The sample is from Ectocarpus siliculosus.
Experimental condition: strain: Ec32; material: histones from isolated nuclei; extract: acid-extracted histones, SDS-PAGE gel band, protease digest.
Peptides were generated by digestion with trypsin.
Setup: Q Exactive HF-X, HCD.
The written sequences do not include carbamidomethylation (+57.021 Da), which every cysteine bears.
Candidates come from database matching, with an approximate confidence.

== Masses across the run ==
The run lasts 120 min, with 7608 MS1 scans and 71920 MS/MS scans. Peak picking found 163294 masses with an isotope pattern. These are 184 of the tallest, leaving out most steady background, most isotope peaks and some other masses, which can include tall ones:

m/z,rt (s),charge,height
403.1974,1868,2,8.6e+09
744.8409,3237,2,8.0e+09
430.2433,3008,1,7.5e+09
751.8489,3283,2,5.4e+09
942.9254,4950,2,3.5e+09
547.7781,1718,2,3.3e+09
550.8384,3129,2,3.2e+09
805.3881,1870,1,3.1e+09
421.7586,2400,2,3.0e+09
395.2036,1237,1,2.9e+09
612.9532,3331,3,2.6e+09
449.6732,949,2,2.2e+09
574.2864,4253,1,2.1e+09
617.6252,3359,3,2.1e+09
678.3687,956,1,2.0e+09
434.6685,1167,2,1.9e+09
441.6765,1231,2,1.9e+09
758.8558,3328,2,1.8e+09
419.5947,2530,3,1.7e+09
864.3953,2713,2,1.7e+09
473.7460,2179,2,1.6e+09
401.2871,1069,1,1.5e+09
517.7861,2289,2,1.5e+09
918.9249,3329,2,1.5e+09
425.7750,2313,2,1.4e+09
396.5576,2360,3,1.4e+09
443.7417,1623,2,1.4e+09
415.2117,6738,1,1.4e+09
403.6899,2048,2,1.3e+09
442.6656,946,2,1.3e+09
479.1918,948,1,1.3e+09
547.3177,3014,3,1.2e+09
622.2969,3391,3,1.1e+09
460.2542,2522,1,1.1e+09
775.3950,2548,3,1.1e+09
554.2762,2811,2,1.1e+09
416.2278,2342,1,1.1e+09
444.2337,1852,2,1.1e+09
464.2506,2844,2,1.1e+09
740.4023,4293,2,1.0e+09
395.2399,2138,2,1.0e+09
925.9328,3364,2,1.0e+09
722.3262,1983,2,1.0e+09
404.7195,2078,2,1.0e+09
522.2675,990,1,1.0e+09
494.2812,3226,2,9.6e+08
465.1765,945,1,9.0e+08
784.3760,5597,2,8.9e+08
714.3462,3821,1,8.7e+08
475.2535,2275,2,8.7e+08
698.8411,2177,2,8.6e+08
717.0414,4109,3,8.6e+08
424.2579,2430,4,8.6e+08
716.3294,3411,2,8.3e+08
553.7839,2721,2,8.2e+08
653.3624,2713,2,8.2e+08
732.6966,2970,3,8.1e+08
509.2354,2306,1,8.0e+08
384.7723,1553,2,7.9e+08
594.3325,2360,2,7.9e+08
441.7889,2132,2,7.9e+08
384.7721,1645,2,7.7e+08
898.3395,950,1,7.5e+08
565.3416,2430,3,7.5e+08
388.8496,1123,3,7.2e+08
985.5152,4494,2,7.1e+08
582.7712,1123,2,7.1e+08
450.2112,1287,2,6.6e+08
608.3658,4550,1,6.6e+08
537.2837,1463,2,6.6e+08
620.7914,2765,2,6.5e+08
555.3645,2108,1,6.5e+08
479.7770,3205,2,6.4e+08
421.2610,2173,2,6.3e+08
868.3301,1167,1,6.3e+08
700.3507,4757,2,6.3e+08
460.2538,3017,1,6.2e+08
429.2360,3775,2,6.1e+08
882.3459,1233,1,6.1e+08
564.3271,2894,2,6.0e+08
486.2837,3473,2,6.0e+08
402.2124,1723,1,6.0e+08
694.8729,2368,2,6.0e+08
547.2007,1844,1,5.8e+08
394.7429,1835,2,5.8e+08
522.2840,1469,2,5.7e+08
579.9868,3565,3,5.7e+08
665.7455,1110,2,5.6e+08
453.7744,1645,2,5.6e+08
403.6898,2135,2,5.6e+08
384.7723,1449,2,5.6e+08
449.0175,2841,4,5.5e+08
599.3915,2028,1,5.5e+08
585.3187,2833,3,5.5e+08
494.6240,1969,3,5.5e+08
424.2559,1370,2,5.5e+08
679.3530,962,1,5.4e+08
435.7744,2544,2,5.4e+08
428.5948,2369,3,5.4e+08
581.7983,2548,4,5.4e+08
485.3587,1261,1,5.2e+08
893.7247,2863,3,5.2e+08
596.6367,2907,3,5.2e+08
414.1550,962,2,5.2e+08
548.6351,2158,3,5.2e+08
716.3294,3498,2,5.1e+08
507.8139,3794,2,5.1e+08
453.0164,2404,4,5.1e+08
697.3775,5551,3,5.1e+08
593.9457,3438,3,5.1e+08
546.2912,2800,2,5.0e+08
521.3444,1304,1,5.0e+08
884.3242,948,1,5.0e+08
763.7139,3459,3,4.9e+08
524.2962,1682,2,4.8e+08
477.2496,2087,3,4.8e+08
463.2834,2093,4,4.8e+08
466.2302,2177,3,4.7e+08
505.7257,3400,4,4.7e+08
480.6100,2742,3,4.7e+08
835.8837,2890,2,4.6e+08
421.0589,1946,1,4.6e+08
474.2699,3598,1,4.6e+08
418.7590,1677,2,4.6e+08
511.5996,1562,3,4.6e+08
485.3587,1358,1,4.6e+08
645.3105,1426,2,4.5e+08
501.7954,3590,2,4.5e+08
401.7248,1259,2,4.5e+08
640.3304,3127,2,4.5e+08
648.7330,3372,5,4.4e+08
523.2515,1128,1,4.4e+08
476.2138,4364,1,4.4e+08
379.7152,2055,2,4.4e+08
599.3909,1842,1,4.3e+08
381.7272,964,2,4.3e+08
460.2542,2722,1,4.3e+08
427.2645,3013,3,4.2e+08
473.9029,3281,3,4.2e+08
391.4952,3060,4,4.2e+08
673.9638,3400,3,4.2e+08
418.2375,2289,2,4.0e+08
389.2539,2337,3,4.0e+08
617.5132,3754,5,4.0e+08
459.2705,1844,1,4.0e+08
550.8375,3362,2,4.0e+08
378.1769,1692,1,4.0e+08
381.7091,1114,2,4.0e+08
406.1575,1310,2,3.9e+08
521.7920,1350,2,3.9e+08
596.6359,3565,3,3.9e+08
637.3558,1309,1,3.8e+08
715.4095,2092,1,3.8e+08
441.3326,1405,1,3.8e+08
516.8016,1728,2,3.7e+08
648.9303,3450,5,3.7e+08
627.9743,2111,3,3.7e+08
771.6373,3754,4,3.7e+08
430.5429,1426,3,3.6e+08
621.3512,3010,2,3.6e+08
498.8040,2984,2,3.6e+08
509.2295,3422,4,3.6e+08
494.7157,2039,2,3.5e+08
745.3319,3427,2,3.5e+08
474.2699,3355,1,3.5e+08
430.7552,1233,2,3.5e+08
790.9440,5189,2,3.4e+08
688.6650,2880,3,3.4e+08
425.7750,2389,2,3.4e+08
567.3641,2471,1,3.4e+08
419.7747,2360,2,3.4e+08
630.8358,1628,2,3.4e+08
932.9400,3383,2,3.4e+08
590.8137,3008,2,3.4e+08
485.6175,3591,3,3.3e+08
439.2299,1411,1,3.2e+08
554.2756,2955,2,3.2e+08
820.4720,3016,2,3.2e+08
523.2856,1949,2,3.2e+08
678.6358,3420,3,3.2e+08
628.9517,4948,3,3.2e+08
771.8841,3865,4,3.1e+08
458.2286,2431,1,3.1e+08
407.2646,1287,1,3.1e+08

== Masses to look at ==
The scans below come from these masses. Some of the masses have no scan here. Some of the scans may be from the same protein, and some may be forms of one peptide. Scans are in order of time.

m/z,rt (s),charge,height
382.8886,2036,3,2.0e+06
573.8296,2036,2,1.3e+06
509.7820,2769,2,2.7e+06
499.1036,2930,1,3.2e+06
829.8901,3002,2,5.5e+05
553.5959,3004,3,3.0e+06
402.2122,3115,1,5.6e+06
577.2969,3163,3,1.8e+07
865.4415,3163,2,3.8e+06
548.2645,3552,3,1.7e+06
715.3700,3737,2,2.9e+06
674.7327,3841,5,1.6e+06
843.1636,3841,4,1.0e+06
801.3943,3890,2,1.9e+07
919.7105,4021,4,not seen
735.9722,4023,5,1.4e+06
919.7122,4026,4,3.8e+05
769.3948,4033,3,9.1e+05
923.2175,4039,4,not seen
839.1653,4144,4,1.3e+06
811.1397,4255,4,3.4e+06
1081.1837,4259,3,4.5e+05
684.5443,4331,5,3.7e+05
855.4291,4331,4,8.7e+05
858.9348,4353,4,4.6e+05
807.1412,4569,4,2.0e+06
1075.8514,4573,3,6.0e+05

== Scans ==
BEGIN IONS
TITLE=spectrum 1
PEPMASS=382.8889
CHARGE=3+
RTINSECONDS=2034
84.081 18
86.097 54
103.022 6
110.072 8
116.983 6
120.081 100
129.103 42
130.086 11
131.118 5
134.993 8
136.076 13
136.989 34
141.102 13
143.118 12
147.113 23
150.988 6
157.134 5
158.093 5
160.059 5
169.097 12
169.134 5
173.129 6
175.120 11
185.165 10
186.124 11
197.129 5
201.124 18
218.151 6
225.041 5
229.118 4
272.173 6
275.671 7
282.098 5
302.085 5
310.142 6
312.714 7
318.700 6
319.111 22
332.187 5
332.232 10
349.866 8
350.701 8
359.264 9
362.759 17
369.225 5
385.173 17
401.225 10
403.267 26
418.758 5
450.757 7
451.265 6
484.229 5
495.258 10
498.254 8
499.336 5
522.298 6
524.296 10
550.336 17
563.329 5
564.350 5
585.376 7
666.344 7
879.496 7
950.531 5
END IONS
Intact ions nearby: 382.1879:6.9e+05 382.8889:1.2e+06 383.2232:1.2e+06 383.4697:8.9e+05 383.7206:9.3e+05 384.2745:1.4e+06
Ions assigned:
120.081  imm(F)
86.097  imm(L/I)
129.103  y1-H2O+
403.267  y4+
147.113  y1+
84.081  imm(K-NH3)
550.336  y5+
385.173  internal PASE
130.086  y1-NH3+
524.296  y10++
332.232  y3+
349.866  y10+++
498.254  internal PASEI
879.496  y8+
275.671  y5++
950.531  y9+
169.134  a2+
197.129  b2+
Match: VPASEIFAGKK
Estimated confidence: secure
Alternatives: n/a

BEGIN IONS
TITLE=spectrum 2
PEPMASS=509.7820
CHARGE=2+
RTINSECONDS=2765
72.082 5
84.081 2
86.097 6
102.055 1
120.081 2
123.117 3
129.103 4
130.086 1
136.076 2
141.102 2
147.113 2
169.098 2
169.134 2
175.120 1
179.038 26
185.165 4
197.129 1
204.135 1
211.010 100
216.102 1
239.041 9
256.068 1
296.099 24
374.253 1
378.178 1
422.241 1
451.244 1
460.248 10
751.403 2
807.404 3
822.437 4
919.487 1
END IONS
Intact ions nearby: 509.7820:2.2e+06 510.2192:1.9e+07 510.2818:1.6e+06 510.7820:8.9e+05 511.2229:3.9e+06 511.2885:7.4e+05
Relative to scan 1, the neutral mass is about 128.10 Da lighter. The peaks in common include scan 1's b2+ and y1+. Shifted by that mass, divided by the ion's charge: that scan's y3+ to 204.135 (y2+ here), y5+ to 422.241 (y4+ here), y8+ to 751.403 (y7+ here), y9+ to 822.437 (y8+ here), y10++ to 460.248 (y9++ here).
Ions assigned:
460.248  y9++
86.097  imm(L/I)
72.082  imm(V)
129.103  y1-H2O+
822.437  y8+
147.113  y1+
751.403  y7+
84.081  imm(K-NH3)
169.134  a2+
120.081  imm(F)
197.129  b2+
204.135  y2+
451.244  y9-H2O++
422.241  y4+
130.086  y1-NH3+
102.055  imm(E)
919.487  y9+
Match: VPASEIFAGK
Estimated confidence: probable
Alternatives: n/a

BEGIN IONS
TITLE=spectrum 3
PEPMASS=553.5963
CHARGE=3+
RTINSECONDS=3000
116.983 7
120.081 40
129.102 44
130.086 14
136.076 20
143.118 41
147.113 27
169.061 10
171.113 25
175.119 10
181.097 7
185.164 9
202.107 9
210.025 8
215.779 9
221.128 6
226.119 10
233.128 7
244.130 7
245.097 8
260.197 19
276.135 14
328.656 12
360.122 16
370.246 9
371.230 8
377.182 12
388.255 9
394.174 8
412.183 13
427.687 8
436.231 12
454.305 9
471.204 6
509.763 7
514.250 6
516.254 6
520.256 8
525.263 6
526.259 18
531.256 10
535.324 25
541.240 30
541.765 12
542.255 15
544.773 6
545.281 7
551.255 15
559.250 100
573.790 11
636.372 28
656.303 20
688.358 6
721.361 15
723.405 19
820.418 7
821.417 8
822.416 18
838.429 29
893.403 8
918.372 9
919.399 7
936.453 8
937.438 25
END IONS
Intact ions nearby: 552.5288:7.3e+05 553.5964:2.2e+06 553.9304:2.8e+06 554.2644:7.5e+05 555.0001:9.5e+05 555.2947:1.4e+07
Ions assigned:
559.250  b5-H2O+
129.102  y1-H2O+
120.081  imm(F)
838.429  y7+
636.372  y5+
147.113  y1+
535.324  y4+
656.303  b6-H2O+
723.405  y6+
260.197  y2+
360.122  internal PM[+15.9949]D
130.086  y1-NH3+
276.135  internal FQ
412.183  b4-H2O+
328.656  b6-H2O++
377.182  internal TFQ
541.765  y9++
169.061  b2-H2O+
388.255  y3+
370.246  y3-H2O+
918.372  b8-H2O+
520.256  internal KFPM[+15.9949]
245.097  internal PM[+15.9949]
371.230  y3-NH3+
820.418  y7-H2O+
244.130  internal DK
509.763  y9-CH4SO++
Match: EGDKFPM[+15.9949]DSTFQIK
Estimated confidence: secure
Alternatives: n/a

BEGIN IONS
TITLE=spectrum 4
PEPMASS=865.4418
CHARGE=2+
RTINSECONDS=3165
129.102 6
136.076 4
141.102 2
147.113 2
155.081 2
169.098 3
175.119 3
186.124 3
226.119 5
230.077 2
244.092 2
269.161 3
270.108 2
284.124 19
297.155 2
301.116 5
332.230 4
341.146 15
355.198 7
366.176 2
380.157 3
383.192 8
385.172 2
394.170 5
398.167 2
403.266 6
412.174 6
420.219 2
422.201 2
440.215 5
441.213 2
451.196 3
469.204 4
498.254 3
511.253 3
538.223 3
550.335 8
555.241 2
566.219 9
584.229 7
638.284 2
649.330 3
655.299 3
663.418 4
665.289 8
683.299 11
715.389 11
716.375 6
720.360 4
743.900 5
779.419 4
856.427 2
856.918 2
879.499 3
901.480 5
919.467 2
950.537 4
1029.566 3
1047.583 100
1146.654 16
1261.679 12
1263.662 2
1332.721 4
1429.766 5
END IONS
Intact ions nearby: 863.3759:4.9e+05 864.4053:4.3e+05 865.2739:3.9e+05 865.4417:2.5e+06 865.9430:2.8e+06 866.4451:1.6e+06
Compared with scan 1, this peptide measures about 583.22 Da heavier. Shared peaks include that scan's y1+, y3+, y4+, y5+, y8+ and y9+.
Ions assigned:
1047.583  y10+
284.124  internal PAD
1146.654  y11+
341.146  internal DAGP
1261.679  y12+
715.389  y14++
683.299  b8+
566.219  b7-H2O+
550.335  y5+
665.289  b8-H2O+
383.192  internal PADV
584.229  b7+
355.198  internal VPAS
129.102  y1-H2O+
403.266  y4+
743.900  y15++
226.119  internal AGP
1429.766  y14+
301.116  b4+
1332.721  y13+
332.230  y3+
469.204  b6+
663.418  y6+
779.419  y16++
950.537  y9+
186.124  internal GK
879.499  y8+
1029.566  y10-H2O+
498.254  internal PASEI
451.196  b6-H2O+
169.098  internal PA
380.157  b5-H2O+
398.167  b5+
385.172  internal PASE
244.092  b3+
141.102  internal PA-CO
155.081  internal GP
297.155  internal AGPA
147.113  y1+
441.213  a6+
856.427  parent-H2O++
Match: GDAGPADVPASEIFAGKK
Estimated confidence: secure
Alternatives: n/a

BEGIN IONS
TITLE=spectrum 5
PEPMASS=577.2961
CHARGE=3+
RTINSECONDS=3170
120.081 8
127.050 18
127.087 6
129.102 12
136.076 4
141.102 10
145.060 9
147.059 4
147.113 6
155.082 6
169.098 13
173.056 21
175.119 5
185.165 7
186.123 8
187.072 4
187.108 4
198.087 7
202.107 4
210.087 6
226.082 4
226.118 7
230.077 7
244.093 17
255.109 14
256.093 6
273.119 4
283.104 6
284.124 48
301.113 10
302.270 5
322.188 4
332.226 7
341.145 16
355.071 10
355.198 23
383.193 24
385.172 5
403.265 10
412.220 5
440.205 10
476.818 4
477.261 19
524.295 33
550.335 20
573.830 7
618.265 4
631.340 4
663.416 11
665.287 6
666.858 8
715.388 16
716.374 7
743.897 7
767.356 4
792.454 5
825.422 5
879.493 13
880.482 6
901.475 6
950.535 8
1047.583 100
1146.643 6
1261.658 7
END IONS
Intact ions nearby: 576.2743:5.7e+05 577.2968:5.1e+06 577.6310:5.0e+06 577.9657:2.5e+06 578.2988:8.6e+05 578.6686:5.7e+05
The same neutral mass as scan 4, at another charge and at about the same time. The peaks in common include that scan's y6+, y8+, y9+, y10+, y11+, y12+, y14++ and y15++.
Ions assigned:
1047.583  y10+
284.124  internal PAD
524.295  y10++
383.193  internal PADV
355.198  internal VPAS
173.056  b2+
550.335  y5+
244.093  b3+
341.145  internal DAGP
715.388  y14++
879.493  y8+
169.098  internal PA
129.102  y1-H2O+
663.416  y6+
301.113  b4+
403.265  y4+
141.102  internal PA-CO
145.060  a2+
120.081  imm(F)
666.858  y13++
950.535  y9+
186.123  internal GK
573.830  y11++
226.118  internal AGP
1261.658  y12+
743.897  y15++
332.226  y3+
147.113  y1+
283.104  b4-H2O+
155.082  internal GP
127.087  internal GP-CO
665.287  b8-H2O+
1146.643  y11+
792.454  y7+
385.172  internal PASE
226.082  b3-H2O+
187.072  internal DA
631.340  y12++
273.119  a4+
Match: GDAGPADVPASEIFAGKK
Estimated confidence: secure
Alternatives: n/a

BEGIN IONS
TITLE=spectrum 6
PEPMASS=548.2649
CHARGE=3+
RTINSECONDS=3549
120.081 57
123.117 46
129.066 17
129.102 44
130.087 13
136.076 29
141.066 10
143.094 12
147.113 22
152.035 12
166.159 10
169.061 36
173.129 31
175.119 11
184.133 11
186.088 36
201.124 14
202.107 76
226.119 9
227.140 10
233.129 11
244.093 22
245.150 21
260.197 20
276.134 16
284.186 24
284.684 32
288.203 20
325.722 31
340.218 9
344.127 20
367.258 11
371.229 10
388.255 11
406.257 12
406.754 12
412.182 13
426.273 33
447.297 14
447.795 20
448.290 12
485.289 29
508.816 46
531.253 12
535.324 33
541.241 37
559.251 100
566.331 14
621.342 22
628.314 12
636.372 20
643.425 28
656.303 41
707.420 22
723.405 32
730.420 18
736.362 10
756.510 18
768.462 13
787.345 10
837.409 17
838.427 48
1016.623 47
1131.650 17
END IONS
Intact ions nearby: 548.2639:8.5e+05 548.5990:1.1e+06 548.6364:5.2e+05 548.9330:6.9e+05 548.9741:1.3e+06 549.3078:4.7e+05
Compared with scan 3, the neutral mass is about 15.99 Da lighter. Recurring here: scan 3's y1+, y2+, y3+, y4+, y5+, y6+ and y7+.
Ions assigned:
559.251  b5-H2O+
120.081  imm(F)
838.427  y7+
129.102  y1-H2O+
656.303  b6-H2O+
169.061  b2-H2O+
535.324  y4+
723.405  y6+
147.113  y1+
260.197  y2+
636.372  y5+
344.127  internal PMD
412.182  b4-H2O+
130.087  y1-NH3+
388.255  y3+
371.229  y3-NH3+
787.345  b7-H2O+
Match: EGDKFPMDSTFQIK
Estimated confidence: secure
Alternatives: n/a
Probably co-isolated: GQSLQDPYLNILRK, charge 3, m/z 548.97; its peaks: b2+ 186.088, y5+ 643.425, y6+ 756.510, y8+ 1016.623, y9+ 1131.650

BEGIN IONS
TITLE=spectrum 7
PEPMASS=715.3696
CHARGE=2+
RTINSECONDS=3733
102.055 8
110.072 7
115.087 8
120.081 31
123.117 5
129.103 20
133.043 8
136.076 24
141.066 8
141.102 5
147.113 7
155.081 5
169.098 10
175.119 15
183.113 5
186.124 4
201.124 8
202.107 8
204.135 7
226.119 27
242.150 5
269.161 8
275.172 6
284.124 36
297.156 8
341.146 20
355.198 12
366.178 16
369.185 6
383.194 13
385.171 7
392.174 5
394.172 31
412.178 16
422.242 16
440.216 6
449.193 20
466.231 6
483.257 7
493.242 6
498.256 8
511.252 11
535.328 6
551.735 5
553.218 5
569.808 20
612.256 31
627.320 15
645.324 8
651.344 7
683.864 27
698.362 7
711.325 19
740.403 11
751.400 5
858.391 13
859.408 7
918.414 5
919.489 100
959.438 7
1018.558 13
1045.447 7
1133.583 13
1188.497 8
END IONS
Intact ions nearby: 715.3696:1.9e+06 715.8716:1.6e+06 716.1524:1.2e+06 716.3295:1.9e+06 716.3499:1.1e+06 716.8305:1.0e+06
Relative to scan 2, the neutral mass is about 411.18 Da heavier. The peaks in common include scan 2's y1+, y2+, y4+, y7+ and y9+.
Ions assigned:
919.489  y9+
284.124  internal PAD
394.172  b5-H2O+
120.081  imm(F)
226.119  b3+
341.146  internal GPAD
129.103  y1-H2O+
422.242  y4+
1133.583  y11+
383.194  internal PADV
1018.558  y10+
355.198  internal VPAS
511.252  b6+
297.156  b4+
102.055  imm(E)
645.324  internal PASEIF
498.256  internal PASEI
269.161  a4+
385.171  internal PASE
483.257  a6+
147.113  y1+
204.135  y2+
651.344  y13++
275.172  y3+
493.242  b6-H2O+
535.328  y5+
751.400  y7+
186.124  y2-H2O+
Match: AGPADVPASEIFAGK
Estimated confidence: secure
Alternatives: n/a

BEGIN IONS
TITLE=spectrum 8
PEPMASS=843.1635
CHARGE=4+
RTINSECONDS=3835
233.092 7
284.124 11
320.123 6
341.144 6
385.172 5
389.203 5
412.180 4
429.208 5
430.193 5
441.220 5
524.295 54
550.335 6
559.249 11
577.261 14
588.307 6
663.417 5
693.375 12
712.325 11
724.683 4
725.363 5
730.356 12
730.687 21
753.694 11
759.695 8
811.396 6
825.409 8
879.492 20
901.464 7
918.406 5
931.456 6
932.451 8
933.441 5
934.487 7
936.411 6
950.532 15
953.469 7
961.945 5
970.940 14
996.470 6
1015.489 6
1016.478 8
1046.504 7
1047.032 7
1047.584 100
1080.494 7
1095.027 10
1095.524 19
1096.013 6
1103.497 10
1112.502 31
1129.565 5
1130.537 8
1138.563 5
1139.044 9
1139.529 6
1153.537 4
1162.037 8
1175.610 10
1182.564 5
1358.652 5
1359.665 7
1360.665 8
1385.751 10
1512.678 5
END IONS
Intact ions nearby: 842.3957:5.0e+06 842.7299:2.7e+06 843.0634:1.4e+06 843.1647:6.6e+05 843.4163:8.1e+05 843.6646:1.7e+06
Relative to scan 4, the neutral mass is about 1639.76 Da heavier. Recurring here: scan 4's y5+, y6+, y8+, y9+ and y10+.
Ions assigned:
1047.584  y10+
524.295  y10++
1112.502  b21++
879.492  y8+
950.532  y9+
577.261  b5+
970.940  b18++
284.124  internal PAD
559.249  b5-H2O+
1103.497  b21-H2O++
1162.037  b22++
341.144  internal DAGP
550.335  y5+
430.193  b4+
663.417  y6+
385.172  internal PASE
1512.678  b13+
412.180  b4-H2O+
Match: EGDKFPM[+15.9949]DSTFQIKGDAGPADVPASEIFAGKK
Estimated confidence: probable
Alternatives: n/a

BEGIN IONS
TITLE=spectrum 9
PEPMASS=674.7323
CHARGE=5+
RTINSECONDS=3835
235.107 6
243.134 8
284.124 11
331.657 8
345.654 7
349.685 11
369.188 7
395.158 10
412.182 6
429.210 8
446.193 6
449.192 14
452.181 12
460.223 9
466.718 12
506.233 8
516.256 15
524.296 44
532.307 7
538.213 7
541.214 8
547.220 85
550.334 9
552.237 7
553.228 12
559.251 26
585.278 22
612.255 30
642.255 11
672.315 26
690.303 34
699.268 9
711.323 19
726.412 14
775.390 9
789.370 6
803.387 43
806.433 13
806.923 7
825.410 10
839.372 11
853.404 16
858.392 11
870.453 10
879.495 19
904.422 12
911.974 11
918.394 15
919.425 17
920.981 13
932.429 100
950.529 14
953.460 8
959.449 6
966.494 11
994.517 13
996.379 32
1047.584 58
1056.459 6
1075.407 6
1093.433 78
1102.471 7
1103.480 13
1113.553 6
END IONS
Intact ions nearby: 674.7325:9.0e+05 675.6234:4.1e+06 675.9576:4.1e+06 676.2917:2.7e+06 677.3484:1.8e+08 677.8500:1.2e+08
Same neutral mass as scan 8, in a different charge state and at about the same time. Shared peaks include that scan's y5+, y8+, y9+, y10+ and y10++.
Ions assigned:
1047.584  y10+
524.296  y10++
559.251  b5-H2O+
879.495  y8+
950.529  y9+
920.981  y19-NH3++
550.334  y5+
412.182  b4-H2O+
Match: EGDKFPM[+15.9949]DSTFQIKGDAGPADVPASEIFAGKK
Estimated confidence: uncertain
Alternatives: n/a

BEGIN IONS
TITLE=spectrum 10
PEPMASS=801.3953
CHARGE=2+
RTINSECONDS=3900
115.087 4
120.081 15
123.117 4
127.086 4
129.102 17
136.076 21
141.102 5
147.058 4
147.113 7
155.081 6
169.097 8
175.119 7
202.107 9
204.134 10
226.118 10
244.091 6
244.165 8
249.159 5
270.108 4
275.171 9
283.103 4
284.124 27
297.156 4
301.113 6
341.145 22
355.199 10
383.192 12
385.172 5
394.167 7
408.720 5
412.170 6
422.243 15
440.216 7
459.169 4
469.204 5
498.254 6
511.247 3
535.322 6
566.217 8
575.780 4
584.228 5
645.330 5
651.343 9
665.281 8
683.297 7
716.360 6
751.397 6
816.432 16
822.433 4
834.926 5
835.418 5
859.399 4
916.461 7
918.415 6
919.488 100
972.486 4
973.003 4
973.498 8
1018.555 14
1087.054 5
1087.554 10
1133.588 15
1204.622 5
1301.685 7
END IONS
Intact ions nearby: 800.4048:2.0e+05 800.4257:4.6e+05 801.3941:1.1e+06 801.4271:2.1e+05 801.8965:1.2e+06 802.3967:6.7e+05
Relative to scan 5, the neutral mass is about 128.09 Da lighter. Shared peaks include scan 5's b3+, b4+ and y1+. Shifted by that mass: that scan's y3+ to 204.134 (y2+ here), y4+ to 275.171 (y3+ here), y5+ to 422.243 (y4+ here), y6+ to 535.322 (y5+ here), y8+ to 751.397 (y7+ here).
Ions assigned:
919.488  y9+
284.124  internal PAD
341.145  internal DAGP
129.102  y1-H2O+
422.243  y4+
1133.588  y11+
120.081  imm(F)
1018.555  y10+
383.192  internal PADV
355.199  internal VPAS
226.118  internal AGP
204.134  y2+
651.343  y13++
275.171  y3+
566.217  b7-H2O+
169.097  internal PA
665.281  b8-H2O+
1301.685  y13+
147.113  y1+
683.297  b8+
498.254  internal PASEI
535.322  y5+
301.113  b4+
155.081  internal GP
751.397  y7+
244.091  b3+
1204.622  y12+
584.228  b7+
141.102  internal PA-CO
385.172  internal PASE
469.204  b6+
297.156  internal AGPA
822.433  y8+
283.103  b4-H2O+
127.086  internal GP-CO
Match: GDAGPADVPASEIFAGK
Estimated confidence: secure
Alternatives: n/a

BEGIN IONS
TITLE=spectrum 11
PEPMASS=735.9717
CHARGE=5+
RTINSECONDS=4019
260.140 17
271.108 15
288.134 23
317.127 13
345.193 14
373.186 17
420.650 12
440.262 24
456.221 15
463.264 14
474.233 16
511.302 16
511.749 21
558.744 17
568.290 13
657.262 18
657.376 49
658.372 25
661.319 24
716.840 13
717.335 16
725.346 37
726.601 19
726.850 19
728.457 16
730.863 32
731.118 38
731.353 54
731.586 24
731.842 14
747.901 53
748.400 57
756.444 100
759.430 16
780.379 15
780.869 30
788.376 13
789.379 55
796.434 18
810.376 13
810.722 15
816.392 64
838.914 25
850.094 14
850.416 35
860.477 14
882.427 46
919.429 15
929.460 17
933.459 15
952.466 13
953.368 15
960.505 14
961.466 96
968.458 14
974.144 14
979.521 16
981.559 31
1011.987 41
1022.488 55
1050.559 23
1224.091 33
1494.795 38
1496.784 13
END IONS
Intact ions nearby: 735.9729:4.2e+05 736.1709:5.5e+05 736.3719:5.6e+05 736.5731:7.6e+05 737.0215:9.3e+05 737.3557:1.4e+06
Ions assigned:
756.444  b7+
961.466  b27+++
816.392  y21+++
748.400  y13++ isotope
789.379  b22+++
747.901  y13++
657.376  b6+
1494.795  y13+
1224.091  y21++
981.559  b10+
1050.559  y9+
373.186  internal PGAF
979.521  y8+
474.233  internal PGAFT
974.144  y26+++
317.127  internal CGV
Match: KVVICGVPGAFTPTCDDNHLPSFIANADKFKEK
Estimated confidence: probable
Alternatives: n/a

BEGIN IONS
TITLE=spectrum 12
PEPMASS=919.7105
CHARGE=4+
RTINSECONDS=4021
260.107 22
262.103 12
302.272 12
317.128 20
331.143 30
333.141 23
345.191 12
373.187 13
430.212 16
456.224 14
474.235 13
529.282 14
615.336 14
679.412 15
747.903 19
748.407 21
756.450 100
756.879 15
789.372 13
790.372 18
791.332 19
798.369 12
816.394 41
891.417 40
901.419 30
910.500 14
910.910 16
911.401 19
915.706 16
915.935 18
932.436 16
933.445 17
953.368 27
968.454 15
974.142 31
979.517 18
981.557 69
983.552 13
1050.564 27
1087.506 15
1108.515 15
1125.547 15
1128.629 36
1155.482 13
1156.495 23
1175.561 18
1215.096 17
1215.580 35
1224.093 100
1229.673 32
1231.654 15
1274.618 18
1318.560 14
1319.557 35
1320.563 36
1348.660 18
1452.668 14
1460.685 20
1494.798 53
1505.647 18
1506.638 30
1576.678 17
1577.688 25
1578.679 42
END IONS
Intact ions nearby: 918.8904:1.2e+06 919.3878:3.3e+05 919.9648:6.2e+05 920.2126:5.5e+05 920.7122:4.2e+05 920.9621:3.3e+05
Same neutral mass as scan 11, at another charge and at about the same time. Recurring here: that scan's b22+++, y8+, y9+, y13+, y13++, y21++, y21+++ and y26+++.
Ions assigned:
756.450  b7+
1224.093  y21++
981.557  b10+
1494.798  y13+
816.394  y21+++
1128.629  b11+
1215.580  y21-NH3++
1229.673  b12+
974.142  y26+++
331.143  internal ICG
1050.564  y9+
748.407  y13++ isotope
1460.685  y26++
317.128  internal CGV
747.903  y13++
1274.618  y22++
979.517  y8+
1175.561  y20++
1215.096  y21-H2O++
430.212  internal VICG
679.412  y5+
910.500  b9+
615.336  b12++
789.372  b22+++
373.187  internal PGAF
474.235  internal PGAFT
Match: KVVICGVPGAFTPTCDDNHLPSFIANADKFKEK
Estimated confidence: probable
Alternatives: n/a

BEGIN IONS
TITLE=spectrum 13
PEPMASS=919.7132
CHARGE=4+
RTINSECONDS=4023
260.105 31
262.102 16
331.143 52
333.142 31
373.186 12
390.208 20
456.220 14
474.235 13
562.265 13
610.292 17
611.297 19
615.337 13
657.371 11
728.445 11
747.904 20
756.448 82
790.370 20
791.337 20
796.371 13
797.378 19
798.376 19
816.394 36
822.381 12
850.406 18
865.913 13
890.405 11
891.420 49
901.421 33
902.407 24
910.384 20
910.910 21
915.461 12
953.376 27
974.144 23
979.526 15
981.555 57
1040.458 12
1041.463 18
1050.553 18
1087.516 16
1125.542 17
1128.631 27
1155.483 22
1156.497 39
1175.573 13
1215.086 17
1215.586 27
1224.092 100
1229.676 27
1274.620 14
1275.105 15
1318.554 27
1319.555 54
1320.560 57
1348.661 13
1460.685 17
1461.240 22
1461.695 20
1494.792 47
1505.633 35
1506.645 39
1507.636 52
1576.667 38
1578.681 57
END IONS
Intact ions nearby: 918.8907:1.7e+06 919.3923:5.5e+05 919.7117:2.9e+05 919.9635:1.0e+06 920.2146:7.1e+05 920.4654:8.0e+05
The same neutral mass as scan 11, at another charge and at about the same time. Recurring here: that scan's b10+, y8+, y9+, y13+, y13++, y21++, y21+++ and y26+++.
Ions assigned:
1224.092  y21++
756.448  b7+
981.555  b10+
331.143  internal ICG
1494.792  y13+
816.394  y21+++
1215.586  y21-NH3++
1229.676  b12+
1128.631  b11+
974.144  y26+++
747.904  y13++
1050.553  y9+
1460.685  y26++
1215.086  y21-H2O++
979.526  y8+
1274.620  y22++
474.235  internal PGAFT
1175.573  y20++
615.337  b12++
915.461  parent-NH3++++
373.186  internal PGAF
657.371  b6+
Match: KVVICGVPGAFTPTCDDNHLPSFIANADKFKEK
Estimated confidence: probable
Alternatives: n/a

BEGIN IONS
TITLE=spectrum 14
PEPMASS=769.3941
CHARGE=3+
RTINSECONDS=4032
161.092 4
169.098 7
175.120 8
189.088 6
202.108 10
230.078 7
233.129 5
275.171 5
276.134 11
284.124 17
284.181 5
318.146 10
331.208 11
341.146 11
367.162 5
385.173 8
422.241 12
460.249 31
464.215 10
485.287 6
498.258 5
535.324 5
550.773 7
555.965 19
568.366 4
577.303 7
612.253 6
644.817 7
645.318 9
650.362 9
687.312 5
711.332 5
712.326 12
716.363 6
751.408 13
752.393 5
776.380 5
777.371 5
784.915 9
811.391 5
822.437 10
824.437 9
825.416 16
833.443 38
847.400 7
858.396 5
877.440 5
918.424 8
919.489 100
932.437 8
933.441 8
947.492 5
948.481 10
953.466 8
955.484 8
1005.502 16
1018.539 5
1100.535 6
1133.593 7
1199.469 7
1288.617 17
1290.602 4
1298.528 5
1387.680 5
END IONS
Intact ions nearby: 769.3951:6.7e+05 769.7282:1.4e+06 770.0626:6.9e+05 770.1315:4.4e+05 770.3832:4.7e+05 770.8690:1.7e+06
Compared with scan 10, this peptide measures about 704.38 Da heavier. Recurring here: that scan's y3+, y4+, y5+, y7+, y8+, y9+ and y11+. Shifted by that mass: scan 10's b3+ to 948.481 (b9+ here), b4+ to 1005.502 (b10+ here), b7+ to 1288.617 (b13+ here), b8+ to 1387.680 (b14+ here).
Ions assigned:
919.489  y9+
460.249  y9++
1288.617  b13+
284.124  internal PAD
1005.502  b10+
751.408  y7+
422.241  y4+
341.146  internal DAGP
276.134  internal FQ
822.437  y8+
464.215  b4+
948.481  b9+
318.146  b3-H2O+
645.318  b13++ isotope
385.173  internal PASE
577.303  b5+
644.817  b13++
1133.593  y11+
169.098  internal PA
189.088  b2+
498.258  internal PASEI
275.171  y3+
877.440  b8+
1387.680  b14+
535.324  y5+
161.092  a2+
Match: STFQIKGDAGPADVPASEIFAGK
Estimated confidence: secure
Alternatives: n/a

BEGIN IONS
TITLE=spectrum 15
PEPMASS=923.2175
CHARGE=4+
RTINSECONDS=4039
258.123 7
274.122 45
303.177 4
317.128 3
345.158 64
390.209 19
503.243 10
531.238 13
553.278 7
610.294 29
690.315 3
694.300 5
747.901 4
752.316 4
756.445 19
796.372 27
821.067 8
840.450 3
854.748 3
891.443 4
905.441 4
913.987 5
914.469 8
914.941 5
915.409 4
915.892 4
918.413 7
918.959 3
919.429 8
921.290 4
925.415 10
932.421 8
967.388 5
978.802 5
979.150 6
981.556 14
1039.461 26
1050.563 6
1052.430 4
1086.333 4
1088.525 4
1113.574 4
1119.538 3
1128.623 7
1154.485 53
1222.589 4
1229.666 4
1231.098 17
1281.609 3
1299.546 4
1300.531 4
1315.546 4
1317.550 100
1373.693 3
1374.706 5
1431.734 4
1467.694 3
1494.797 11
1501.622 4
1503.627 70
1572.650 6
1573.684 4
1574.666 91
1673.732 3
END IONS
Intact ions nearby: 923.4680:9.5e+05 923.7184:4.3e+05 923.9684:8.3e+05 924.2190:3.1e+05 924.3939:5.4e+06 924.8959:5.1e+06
Ions assigned:
756.445  b7+
1231.098  y21++
981.556  b10+
1494.797  y13+
821.067  y21+++
1128.623  b11+
1050.563  y9+
978.802  y26+++
747.901  y13++
1229.666  b12+
1222.589  y21-NH3++
1281.609  y22++
854.748  y22+++
918.959  parent-NH3++++
1467.694  y26++
Match: KVVICGVPGAFTPTCD[+14.0157]DNHLPSFIANADKFKEK
Estimated confidence: outside chance
Alternatives: KVVICGVPGAFTPTCDD[+14.0157]NHLPSFIANADKFKEK [outside chance]
Localization is not certain.

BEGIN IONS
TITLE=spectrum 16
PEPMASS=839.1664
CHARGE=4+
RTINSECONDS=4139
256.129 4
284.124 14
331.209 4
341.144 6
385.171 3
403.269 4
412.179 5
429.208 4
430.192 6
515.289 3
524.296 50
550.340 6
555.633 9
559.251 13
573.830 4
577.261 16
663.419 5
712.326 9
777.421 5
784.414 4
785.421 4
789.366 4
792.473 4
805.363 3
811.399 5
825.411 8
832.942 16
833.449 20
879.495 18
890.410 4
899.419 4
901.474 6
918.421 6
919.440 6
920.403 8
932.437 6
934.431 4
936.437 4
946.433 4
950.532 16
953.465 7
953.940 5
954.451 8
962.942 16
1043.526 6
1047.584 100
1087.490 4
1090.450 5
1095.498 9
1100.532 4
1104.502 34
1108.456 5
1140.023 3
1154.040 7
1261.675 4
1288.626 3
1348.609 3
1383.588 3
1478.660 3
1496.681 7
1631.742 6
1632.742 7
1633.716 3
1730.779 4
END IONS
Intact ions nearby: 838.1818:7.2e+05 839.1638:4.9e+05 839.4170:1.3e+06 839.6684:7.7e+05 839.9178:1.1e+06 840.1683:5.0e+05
Compared with scan 8, this peptide measures about 15.99 Da lighter. The peaks in common include scan 8's b4+, b5+, y5+, y6+, y8+, y9+, y10+ and y10++. Moved by the same mass, divided by the ion's charge: scan 8's b13+ to 1496.681, b18++ to 962.942, b21++ to 1104.502, b22++ to 1154.040.
Ions assigned:
1047.584  y10+
524.296  y10++
1104.502  b21++
879.495  y8+
950.532  y9+
577.261  b5+
962.942  b18++
284.124  internal PAD
559.251  b5-H2O+
1095.498  b21-H2O++
1154.040  b22++
1496.681  b13+
341.144  internal DAGP
550.340  y5+
430.192  b4+
953.940  b18-H2O++
1090.450  b10-H2O+
1108.456  b10+
663.419  y6+
412.179  b4-H2O+
934.431  b17++
890.410  b16-NH3++
1261.675  y12+
792.473  y7+
573.830  y11++
256.129  internal PAS
403.269  y4+
1383.588  b12+
385.171  internal PASE
515.289  y10-H2O++
1478.660  b13-H2O+
805.363  b7+
Match: EGDKFPMDSTFQIKGDAGPADVPASEIFAGKK
Estimated confidence: secure
Alternatives: n/a

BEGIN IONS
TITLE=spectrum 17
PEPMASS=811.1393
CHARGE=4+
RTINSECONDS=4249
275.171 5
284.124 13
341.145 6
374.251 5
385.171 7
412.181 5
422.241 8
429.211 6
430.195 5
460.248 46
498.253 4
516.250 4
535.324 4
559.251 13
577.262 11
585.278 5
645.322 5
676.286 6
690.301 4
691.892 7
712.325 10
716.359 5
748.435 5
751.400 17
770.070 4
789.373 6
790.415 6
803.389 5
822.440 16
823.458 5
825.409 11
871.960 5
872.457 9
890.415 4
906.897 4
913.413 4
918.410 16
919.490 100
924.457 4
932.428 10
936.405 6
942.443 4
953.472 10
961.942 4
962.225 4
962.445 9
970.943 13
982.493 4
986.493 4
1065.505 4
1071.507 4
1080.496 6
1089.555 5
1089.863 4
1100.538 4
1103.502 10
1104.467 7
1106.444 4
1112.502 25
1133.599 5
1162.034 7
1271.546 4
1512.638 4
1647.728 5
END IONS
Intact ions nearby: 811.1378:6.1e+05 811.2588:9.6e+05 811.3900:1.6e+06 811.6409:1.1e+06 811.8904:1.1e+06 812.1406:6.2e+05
Against scan 8, this peptide measures about 128.10 Da lighter. The peaks in common include scan 8's b4+, b5+, b18++, b21++ and b22++. Moved by the same mass: that scan's y5+ to 422.241 (y4+ here), y6+ to 535.324 (y5+ here), y8+ to 751.400 (y7+ here), y9+ to 822.440 (y8+ here), y10+ to 919.490 (y9+ here).
Ions assigned:
919.490  y9+
460.248  y9++
1112.502  b21++
751.400  y7+
822.440  y8+
970.943  b18++
284.124  internal PAD
559.251  b5-H2O+
577.262  b5+
1103.502  b21-H2O++
962.445  b18-H2O++ isotope
422.241  y4+
1162.034  b22++
385.171  internal PASE
341.145  internal DAGP
412.181  b4-H2O+
430.195  b4+
645.322  internal PASEIF
1133.599  y11+
275.171  y3+
535.324  y5+
1271.546  b11+
942.443  b17++
961.942  b18-H2O++
1106.444  b10-H2O+
906.897  b16++
Match: EGDKFPM[+15.9949]DSTFQIKGDAGPADVPASEIFAGK
Estimated confidence: secure
Alternatives: n/a

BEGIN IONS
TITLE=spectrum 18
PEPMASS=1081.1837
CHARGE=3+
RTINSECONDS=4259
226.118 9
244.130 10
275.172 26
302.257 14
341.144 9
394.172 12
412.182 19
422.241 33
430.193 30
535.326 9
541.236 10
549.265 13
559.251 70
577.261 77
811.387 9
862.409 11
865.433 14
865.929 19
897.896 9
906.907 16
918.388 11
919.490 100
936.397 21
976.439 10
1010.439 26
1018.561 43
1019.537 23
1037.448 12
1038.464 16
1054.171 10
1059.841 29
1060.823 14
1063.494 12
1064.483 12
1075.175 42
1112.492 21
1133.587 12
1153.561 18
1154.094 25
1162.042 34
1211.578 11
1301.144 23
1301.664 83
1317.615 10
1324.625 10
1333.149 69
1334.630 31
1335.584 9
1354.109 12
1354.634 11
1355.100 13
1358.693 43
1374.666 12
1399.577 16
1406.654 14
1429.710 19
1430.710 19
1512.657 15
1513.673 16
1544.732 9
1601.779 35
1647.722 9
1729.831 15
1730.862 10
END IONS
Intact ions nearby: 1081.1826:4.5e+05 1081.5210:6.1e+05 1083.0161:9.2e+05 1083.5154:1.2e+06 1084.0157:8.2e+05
The same neutral mass as scan 17, at another charge and at about the same time. The peaks in common include that scan's b16++, b21++, b22++, y3+, y4+, y5+, y9+ and y11+.
Ions assigned:
919.490  y9+
1301.664  y13+
577.261  b5+
559.251  b5-H2O+
1333.149  y26++
1018.561  y10+
1358.693  y14+
1075.175  parent-H2O+++
1601.779  y17+
1162.042  b22++
422.241  y4+
430.193  b4+
275.172  y3+
1301.144  y26-CH4SO++
1112.492  b21++
1430.710  y15+ isotope
412.182  b4-H2O+
865.929  y18++ isotope
1429.710  y15+
906.907  b16++
1399.577  b12+
1513.673  b13+ isotope
1512.657  b13+
865.433  y18++
1406.654  y27++
549.265  a5+
1133.587  y11+
1354.109  b26++
1324.625  y26-NH3++
244.130  internal DK
1544.732  y16+
226.118  internal AGP
1335.584  b12-CH4SO+
341.144  internal DAGP
535.326  y5+
897.896  b16-H2O++
Match: EGDKFPM[+15.9949]DSTFQIKGDAGPADVPASEIFAGK
Estimated confidence: secure
Alternatives: n/a

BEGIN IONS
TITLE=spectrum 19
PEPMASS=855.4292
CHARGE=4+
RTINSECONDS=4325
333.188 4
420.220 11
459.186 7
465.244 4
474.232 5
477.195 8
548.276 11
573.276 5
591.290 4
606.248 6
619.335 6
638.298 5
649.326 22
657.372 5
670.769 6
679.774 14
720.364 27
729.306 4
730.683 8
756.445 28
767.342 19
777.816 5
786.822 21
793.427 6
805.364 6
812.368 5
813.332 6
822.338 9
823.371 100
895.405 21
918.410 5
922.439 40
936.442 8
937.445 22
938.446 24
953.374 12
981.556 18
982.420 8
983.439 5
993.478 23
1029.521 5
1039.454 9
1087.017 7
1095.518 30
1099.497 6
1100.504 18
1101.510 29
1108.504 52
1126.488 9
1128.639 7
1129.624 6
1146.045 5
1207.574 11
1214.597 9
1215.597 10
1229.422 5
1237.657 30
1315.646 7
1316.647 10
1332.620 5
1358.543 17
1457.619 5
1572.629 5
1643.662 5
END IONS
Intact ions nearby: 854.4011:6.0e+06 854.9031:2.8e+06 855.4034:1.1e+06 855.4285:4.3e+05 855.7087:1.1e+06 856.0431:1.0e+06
Against scan 12, the neutral mass is about 257.13 Da lighter. The peaks in common include scan 12's b7+, b10+ and b11+. Shifted by that mass, divided by the ion's charge: that scan's y9+ to 793.427 (y7+ here), y13+ to 1237.657 (y11+ here), y13++ to 619.335 (y11++ here), y21++ to 1095.518 (y19++ here), y21+++ to 730.683 (y19+++ here).
Ions assigned:
1237.657  y11+
1095.518  y19++
756.445  b7+
981.556  b10+
730.683  y19+++
1087.017  y19-NH3++
1128.639  b11+
793.427  y7+
619.335  y11++
657.372  b6+
1146.045  y20++
Match: KVVICGVPGAFTPTCDDNHLPSFIANADKFK
Estimated confidence: uncertain
Alternatives: n/a

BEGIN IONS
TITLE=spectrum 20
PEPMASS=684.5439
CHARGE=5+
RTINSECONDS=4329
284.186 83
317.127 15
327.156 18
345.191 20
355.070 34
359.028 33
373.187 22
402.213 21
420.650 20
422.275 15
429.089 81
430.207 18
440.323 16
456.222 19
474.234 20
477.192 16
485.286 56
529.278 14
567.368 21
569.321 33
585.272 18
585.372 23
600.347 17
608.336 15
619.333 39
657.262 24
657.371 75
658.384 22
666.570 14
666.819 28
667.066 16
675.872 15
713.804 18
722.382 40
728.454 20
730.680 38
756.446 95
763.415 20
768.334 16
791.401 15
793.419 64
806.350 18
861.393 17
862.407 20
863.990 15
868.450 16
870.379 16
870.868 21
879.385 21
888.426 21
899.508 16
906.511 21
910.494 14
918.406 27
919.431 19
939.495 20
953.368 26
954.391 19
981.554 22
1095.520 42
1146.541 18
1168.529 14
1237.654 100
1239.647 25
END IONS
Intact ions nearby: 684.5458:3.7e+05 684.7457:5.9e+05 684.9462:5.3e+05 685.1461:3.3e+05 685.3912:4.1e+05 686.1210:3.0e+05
Against scan 12, the neutral mass is about 257.13 Da lighter. Recurring here: that scan's b7+ and b10+. Shifted by that mass, divided by the ion's charge: scan 12's y5+ to 422.275 (y3+ here), y8+ to 722.382 (y6+ here), y9+ to 793.419 (y7+ here), y13+ to 1237.654 (y11+ here), y13++ to 619.333 (y11++ here).
Ions assigned:
1237.654  y11+
756.446  b7+
657.371  b6+
793.419  y7+
1095.520  y19++
722.382  y6+
619.333  y11++
730.680  y19+++
373.187  internal VIC
981.554  b10+
906.511  y8+
888.426  y24+++
474.234  internal PGAFT
600.347  b5+
440.323  b4+
608.336  y5+
422.275  y3+
675.872  y12++
317.127  internal CGV
Match: KVVICGVPGAFTPTCDDNHLPSFIANADKFK
Estimated confidence: probable
Alternatives: n/a

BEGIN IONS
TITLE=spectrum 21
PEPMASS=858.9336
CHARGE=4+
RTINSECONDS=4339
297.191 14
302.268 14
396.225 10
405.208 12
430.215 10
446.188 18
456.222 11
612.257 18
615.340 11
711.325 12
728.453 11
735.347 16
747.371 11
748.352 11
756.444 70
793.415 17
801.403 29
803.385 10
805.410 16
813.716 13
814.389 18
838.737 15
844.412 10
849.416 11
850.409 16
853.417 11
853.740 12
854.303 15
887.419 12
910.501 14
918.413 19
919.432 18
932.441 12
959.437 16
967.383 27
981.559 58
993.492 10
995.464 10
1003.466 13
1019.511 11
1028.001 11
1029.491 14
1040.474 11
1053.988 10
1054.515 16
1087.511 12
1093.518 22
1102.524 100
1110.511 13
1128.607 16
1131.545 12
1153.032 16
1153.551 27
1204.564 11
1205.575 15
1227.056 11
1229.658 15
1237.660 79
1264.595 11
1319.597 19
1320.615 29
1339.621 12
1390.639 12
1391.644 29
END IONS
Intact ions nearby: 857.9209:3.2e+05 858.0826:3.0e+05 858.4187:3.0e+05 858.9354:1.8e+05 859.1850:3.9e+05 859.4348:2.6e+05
Ions assigned:
1102.524  y19++
1237.660  y11+
756.444  b7+
981.559  b10+
801.403  y14++
1320.615  b24++
1093.518  y19-H2O++
793.415  y7+
735.347  y19+++
850.409  b16-NH3++
1128.607  b11+
1153.032  y20++
1229.658  b12+
910.501  b9+
1003.466  y17++
615.340  b12++
1053.988  y18++
Match: KVVICGVPGAFTPTCD[+14.0157]DNHLPSFIANADKFK
Estimated confidence: outside chance
Alternatives: KVVICGVPGAFTPTCDD[+14.0157]NHLPSFIANADKFK [outside chance]; KVVICGVPGAFTPTCDDNHLPSFIANADK[+14.0157]FK [outside chance]
Localization is not certain.

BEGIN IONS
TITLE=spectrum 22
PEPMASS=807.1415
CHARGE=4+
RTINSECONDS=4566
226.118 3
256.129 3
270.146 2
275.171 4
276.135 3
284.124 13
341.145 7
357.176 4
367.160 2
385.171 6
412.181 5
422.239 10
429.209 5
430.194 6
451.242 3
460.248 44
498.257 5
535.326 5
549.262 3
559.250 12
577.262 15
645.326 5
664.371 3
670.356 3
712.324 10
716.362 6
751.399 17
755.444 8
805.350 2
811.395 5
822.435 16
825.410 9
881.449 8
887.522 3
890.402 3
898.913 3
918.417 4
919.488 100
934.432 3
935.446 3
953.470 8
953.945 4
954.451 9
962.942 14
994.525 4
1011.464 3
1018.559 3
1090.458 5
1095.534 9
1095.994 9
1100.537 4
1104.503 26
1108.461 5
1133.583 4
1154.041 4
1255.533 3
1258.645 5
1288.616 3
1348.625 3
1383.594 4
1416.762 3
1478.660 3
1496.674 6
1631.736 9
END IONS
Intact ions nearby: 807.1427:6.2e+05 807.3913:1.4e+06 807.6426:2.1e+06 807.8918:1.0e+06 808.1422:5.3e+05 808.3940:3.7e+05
Relative to scan 17, this peptide measures about 15.99 Da lighter. The peaks in common include that scan's y3+, y4+, y5+, y7+, y8+, y9+, y9++ and y11+. Moved by the same mass, divided by the ion's charge: scan 17's b11+ to 1255.533, b16++ to 898.913, b17++ to 934.432, b18++ to 962.942, b21++ to 1104.503.
Ions assigned:
919.488  y9+
460.248  y9++
1104.503  b21++
751.399  y7+
822.435  y8+
577.262  b5+
962.942  b18++
284.124  internal PAD
559.250  b5-H2O+
422.239  y4+
1095.994  b21-NH3++
954.451  b18-H2O++ isotope
341.145  internal DAGP
385.171  internal PASE
430.194  b4+
1496.674  b13+
412.181  b4-H2O+
535.326  y5+
1090.458  b10-H2O+
498.257  internal PASEI
645.326  internal PASEIF
1108.461  b10+
275.171  y3+
1133.583  y11+
953.945  b18-H2O++
1154.041  b22++
1383.594  b12+
935.446  b27+++
451.242  y9-H2O++
934.432  b17++
898.913  b16++
226.118  internal AGP
1011.464  b19++
664.371  y6+
1478.660  b13-H2O+
256.129  internal PAS
890.402  b16-NH3++
1255.533  b11+
1018.559  y10+
276.135  internal FQ
805.350  b7+
Match: EGDKFPMDSTFQIKGDAGPADVPASEIFAGK
Estimated confidence: secure
Alternatives: n/a

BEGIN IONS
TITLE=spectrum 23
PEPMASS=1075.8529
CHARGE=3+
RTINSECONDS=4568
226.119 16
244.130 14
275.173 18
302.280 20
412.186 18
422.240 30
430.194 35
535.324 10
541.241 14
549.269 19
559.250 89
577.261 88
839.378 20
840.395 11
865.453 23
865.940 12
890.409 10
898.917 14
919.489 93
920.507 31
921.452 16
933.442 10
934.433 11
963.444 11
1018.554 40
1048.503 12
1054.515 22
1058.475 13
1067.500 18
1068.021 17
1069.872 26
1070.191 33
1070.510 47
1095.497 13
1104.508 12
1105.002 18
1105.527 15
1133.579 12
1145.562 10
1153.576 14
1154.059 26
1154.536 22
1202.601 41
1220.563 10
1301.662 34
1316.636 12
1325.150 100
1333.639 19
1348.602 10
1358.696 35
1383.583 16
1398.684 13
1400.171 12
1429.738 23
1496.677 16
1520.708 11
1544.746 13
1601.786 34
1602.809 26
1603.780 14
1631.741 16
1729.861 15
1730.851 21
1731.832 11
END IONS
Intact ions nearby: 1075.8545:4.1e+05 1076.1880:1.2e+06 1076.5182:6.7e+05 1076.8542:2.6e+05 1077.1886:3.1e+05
Same neutral mass as scan 22, in a different charge state and at about the same time. Shared peaks include scan 22's b17++, b21++, y3+, y4+, y5+, y9+, y10+ and y11+.
Ions assigned:
1325.150  y26++
919.489  y9+
559.250  b5-H2O+
577.261  b5+
1202.601  y24-NH3++
1018.554  y10+
1358.696  y14+
430.194  b4+
1301.662  y13+
1601.786  y17+
1070.191  parent-NH3+++
422.240  y4+
865.453  y18++
1429.738  y15+
1730.851  y18+ isotope
549.269  a5+
412.186  b4-H2O+
1105.002  b21++ isotope
275.173  y3+
1383.583  b12+
226.119  internal AGP
1496.677  b13+
1729.861  y18+
244.130  internal DK
898.917  b16++
1153.576  y23++
1544.746  y16+
1398.684  y27++
1095.497  b21-H2O++
1133.579  y11+
1104.508  b21++
1316.636  y26-NH3++
934.433  b17++
890.409  b16-NH3++
535.324  y5+
Match: EGDKFPMDSTFQIKGDAGPADVPASEIFAGK
Estimated confidence: secure
Alternatives: n/a

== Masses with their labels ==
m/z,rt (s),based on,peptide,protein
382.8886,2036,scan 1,VPASEIFAGKK,PRX5
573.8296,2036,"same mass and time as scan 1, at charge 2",VPASEIFAGKK,PRX5
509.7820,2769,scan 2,VPASEIFAGK,PRX5
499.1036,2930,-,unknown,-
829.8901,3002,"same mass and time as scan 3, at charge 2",EGDKFPM[+15.9949]DSTFQIK,PRX5
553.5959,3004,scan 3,EGDKFPM[+15.9949]DSTFQIK,PRX5
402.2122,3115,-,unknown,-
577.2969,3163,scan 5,GDAGPADVPASEIFAGKK,PRX5
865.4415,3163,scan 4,GDAGPADVPASEIFAGKK,PRX5
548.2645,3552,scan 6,EGDKFPMDSTFQIK,PRX5
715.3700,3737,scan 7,AGPADVPASEIFAGK,PRX5
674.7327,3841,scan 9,EGDKFPM[+15.9949]DSTFQIKGDAGPADVPASEIFAGKK (uncertain),"PRX5, if the peptide is right"
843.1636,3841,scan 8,EGDKFPM[+15.9949]DSTFQIKGDAGPADVPASEIFAGKK,PRX5
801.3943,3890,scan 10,GDAGPADVPASEIFAGK,PRX5
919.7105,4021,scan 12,KVVICGVPGAFTPTCDDNHLPSFIANADKFKEK,PRX5
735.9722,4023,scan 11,KVVICGVPGAFTPTCDDNHLPSFIANADKFKEK,PRX5
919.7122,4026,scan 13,KVVICGVPGAFTPTCDDNHLPSFIANADKFKEK,PRX5
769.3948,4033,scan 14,STFQIKGDAGPADVPASEIFAGK,PRX5
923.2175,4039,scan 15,KVVICGVPGAFTPTCD[+14.0157]DNHLPSFIANADKFKEK (only a guess),"PRX5, if the peptide is right"
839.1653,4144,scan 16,EGDKFPMDSTFQIKGDAGPADVPASEIFAGKK,PRX5
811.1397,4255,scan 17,EGDKFPM[+15.9949]DSTFQIKGDAGPADVPASEIFAGK,PRX5
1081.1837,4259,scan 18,EGDKFPM[+15.9949]DSTFQIKGDAGPADVPASEIFAGK,PRX5
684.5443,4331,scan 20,KVVICGVPGAFTPTCDDNHLPSFIANADKFK,PRX5
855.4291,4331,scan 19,KVVICGVPGAFTPTCDDNHLPSFIANADKFK (uncertain),"PRX5, if the peptide is right"
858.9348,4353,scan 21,KVVICGVPGAFTPTCD[+14.0157]DNHLPSFIANADKFK (site uncertain),PRX5
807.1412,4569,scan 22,EGDKFPMDSTFQIKGDAGPADVPASEIFAGK,PRX5
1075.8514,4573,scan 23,EGDKFPMDSTFQIKGDAGPADVPASEIFAGK,PRX5

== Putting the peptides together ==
- Scans 1, 2, 3, 4, 5, 6, 7, 8, 10, 11, 12, 13, 14, 16, 17, 18, 20, 21, 22 and 23: 11 peptides of Peroxyredoxin (PRX5, D8LG20). These scans cover residues 49-112 of its 205 residues. Scans 9, 15 and 19 may belong here too.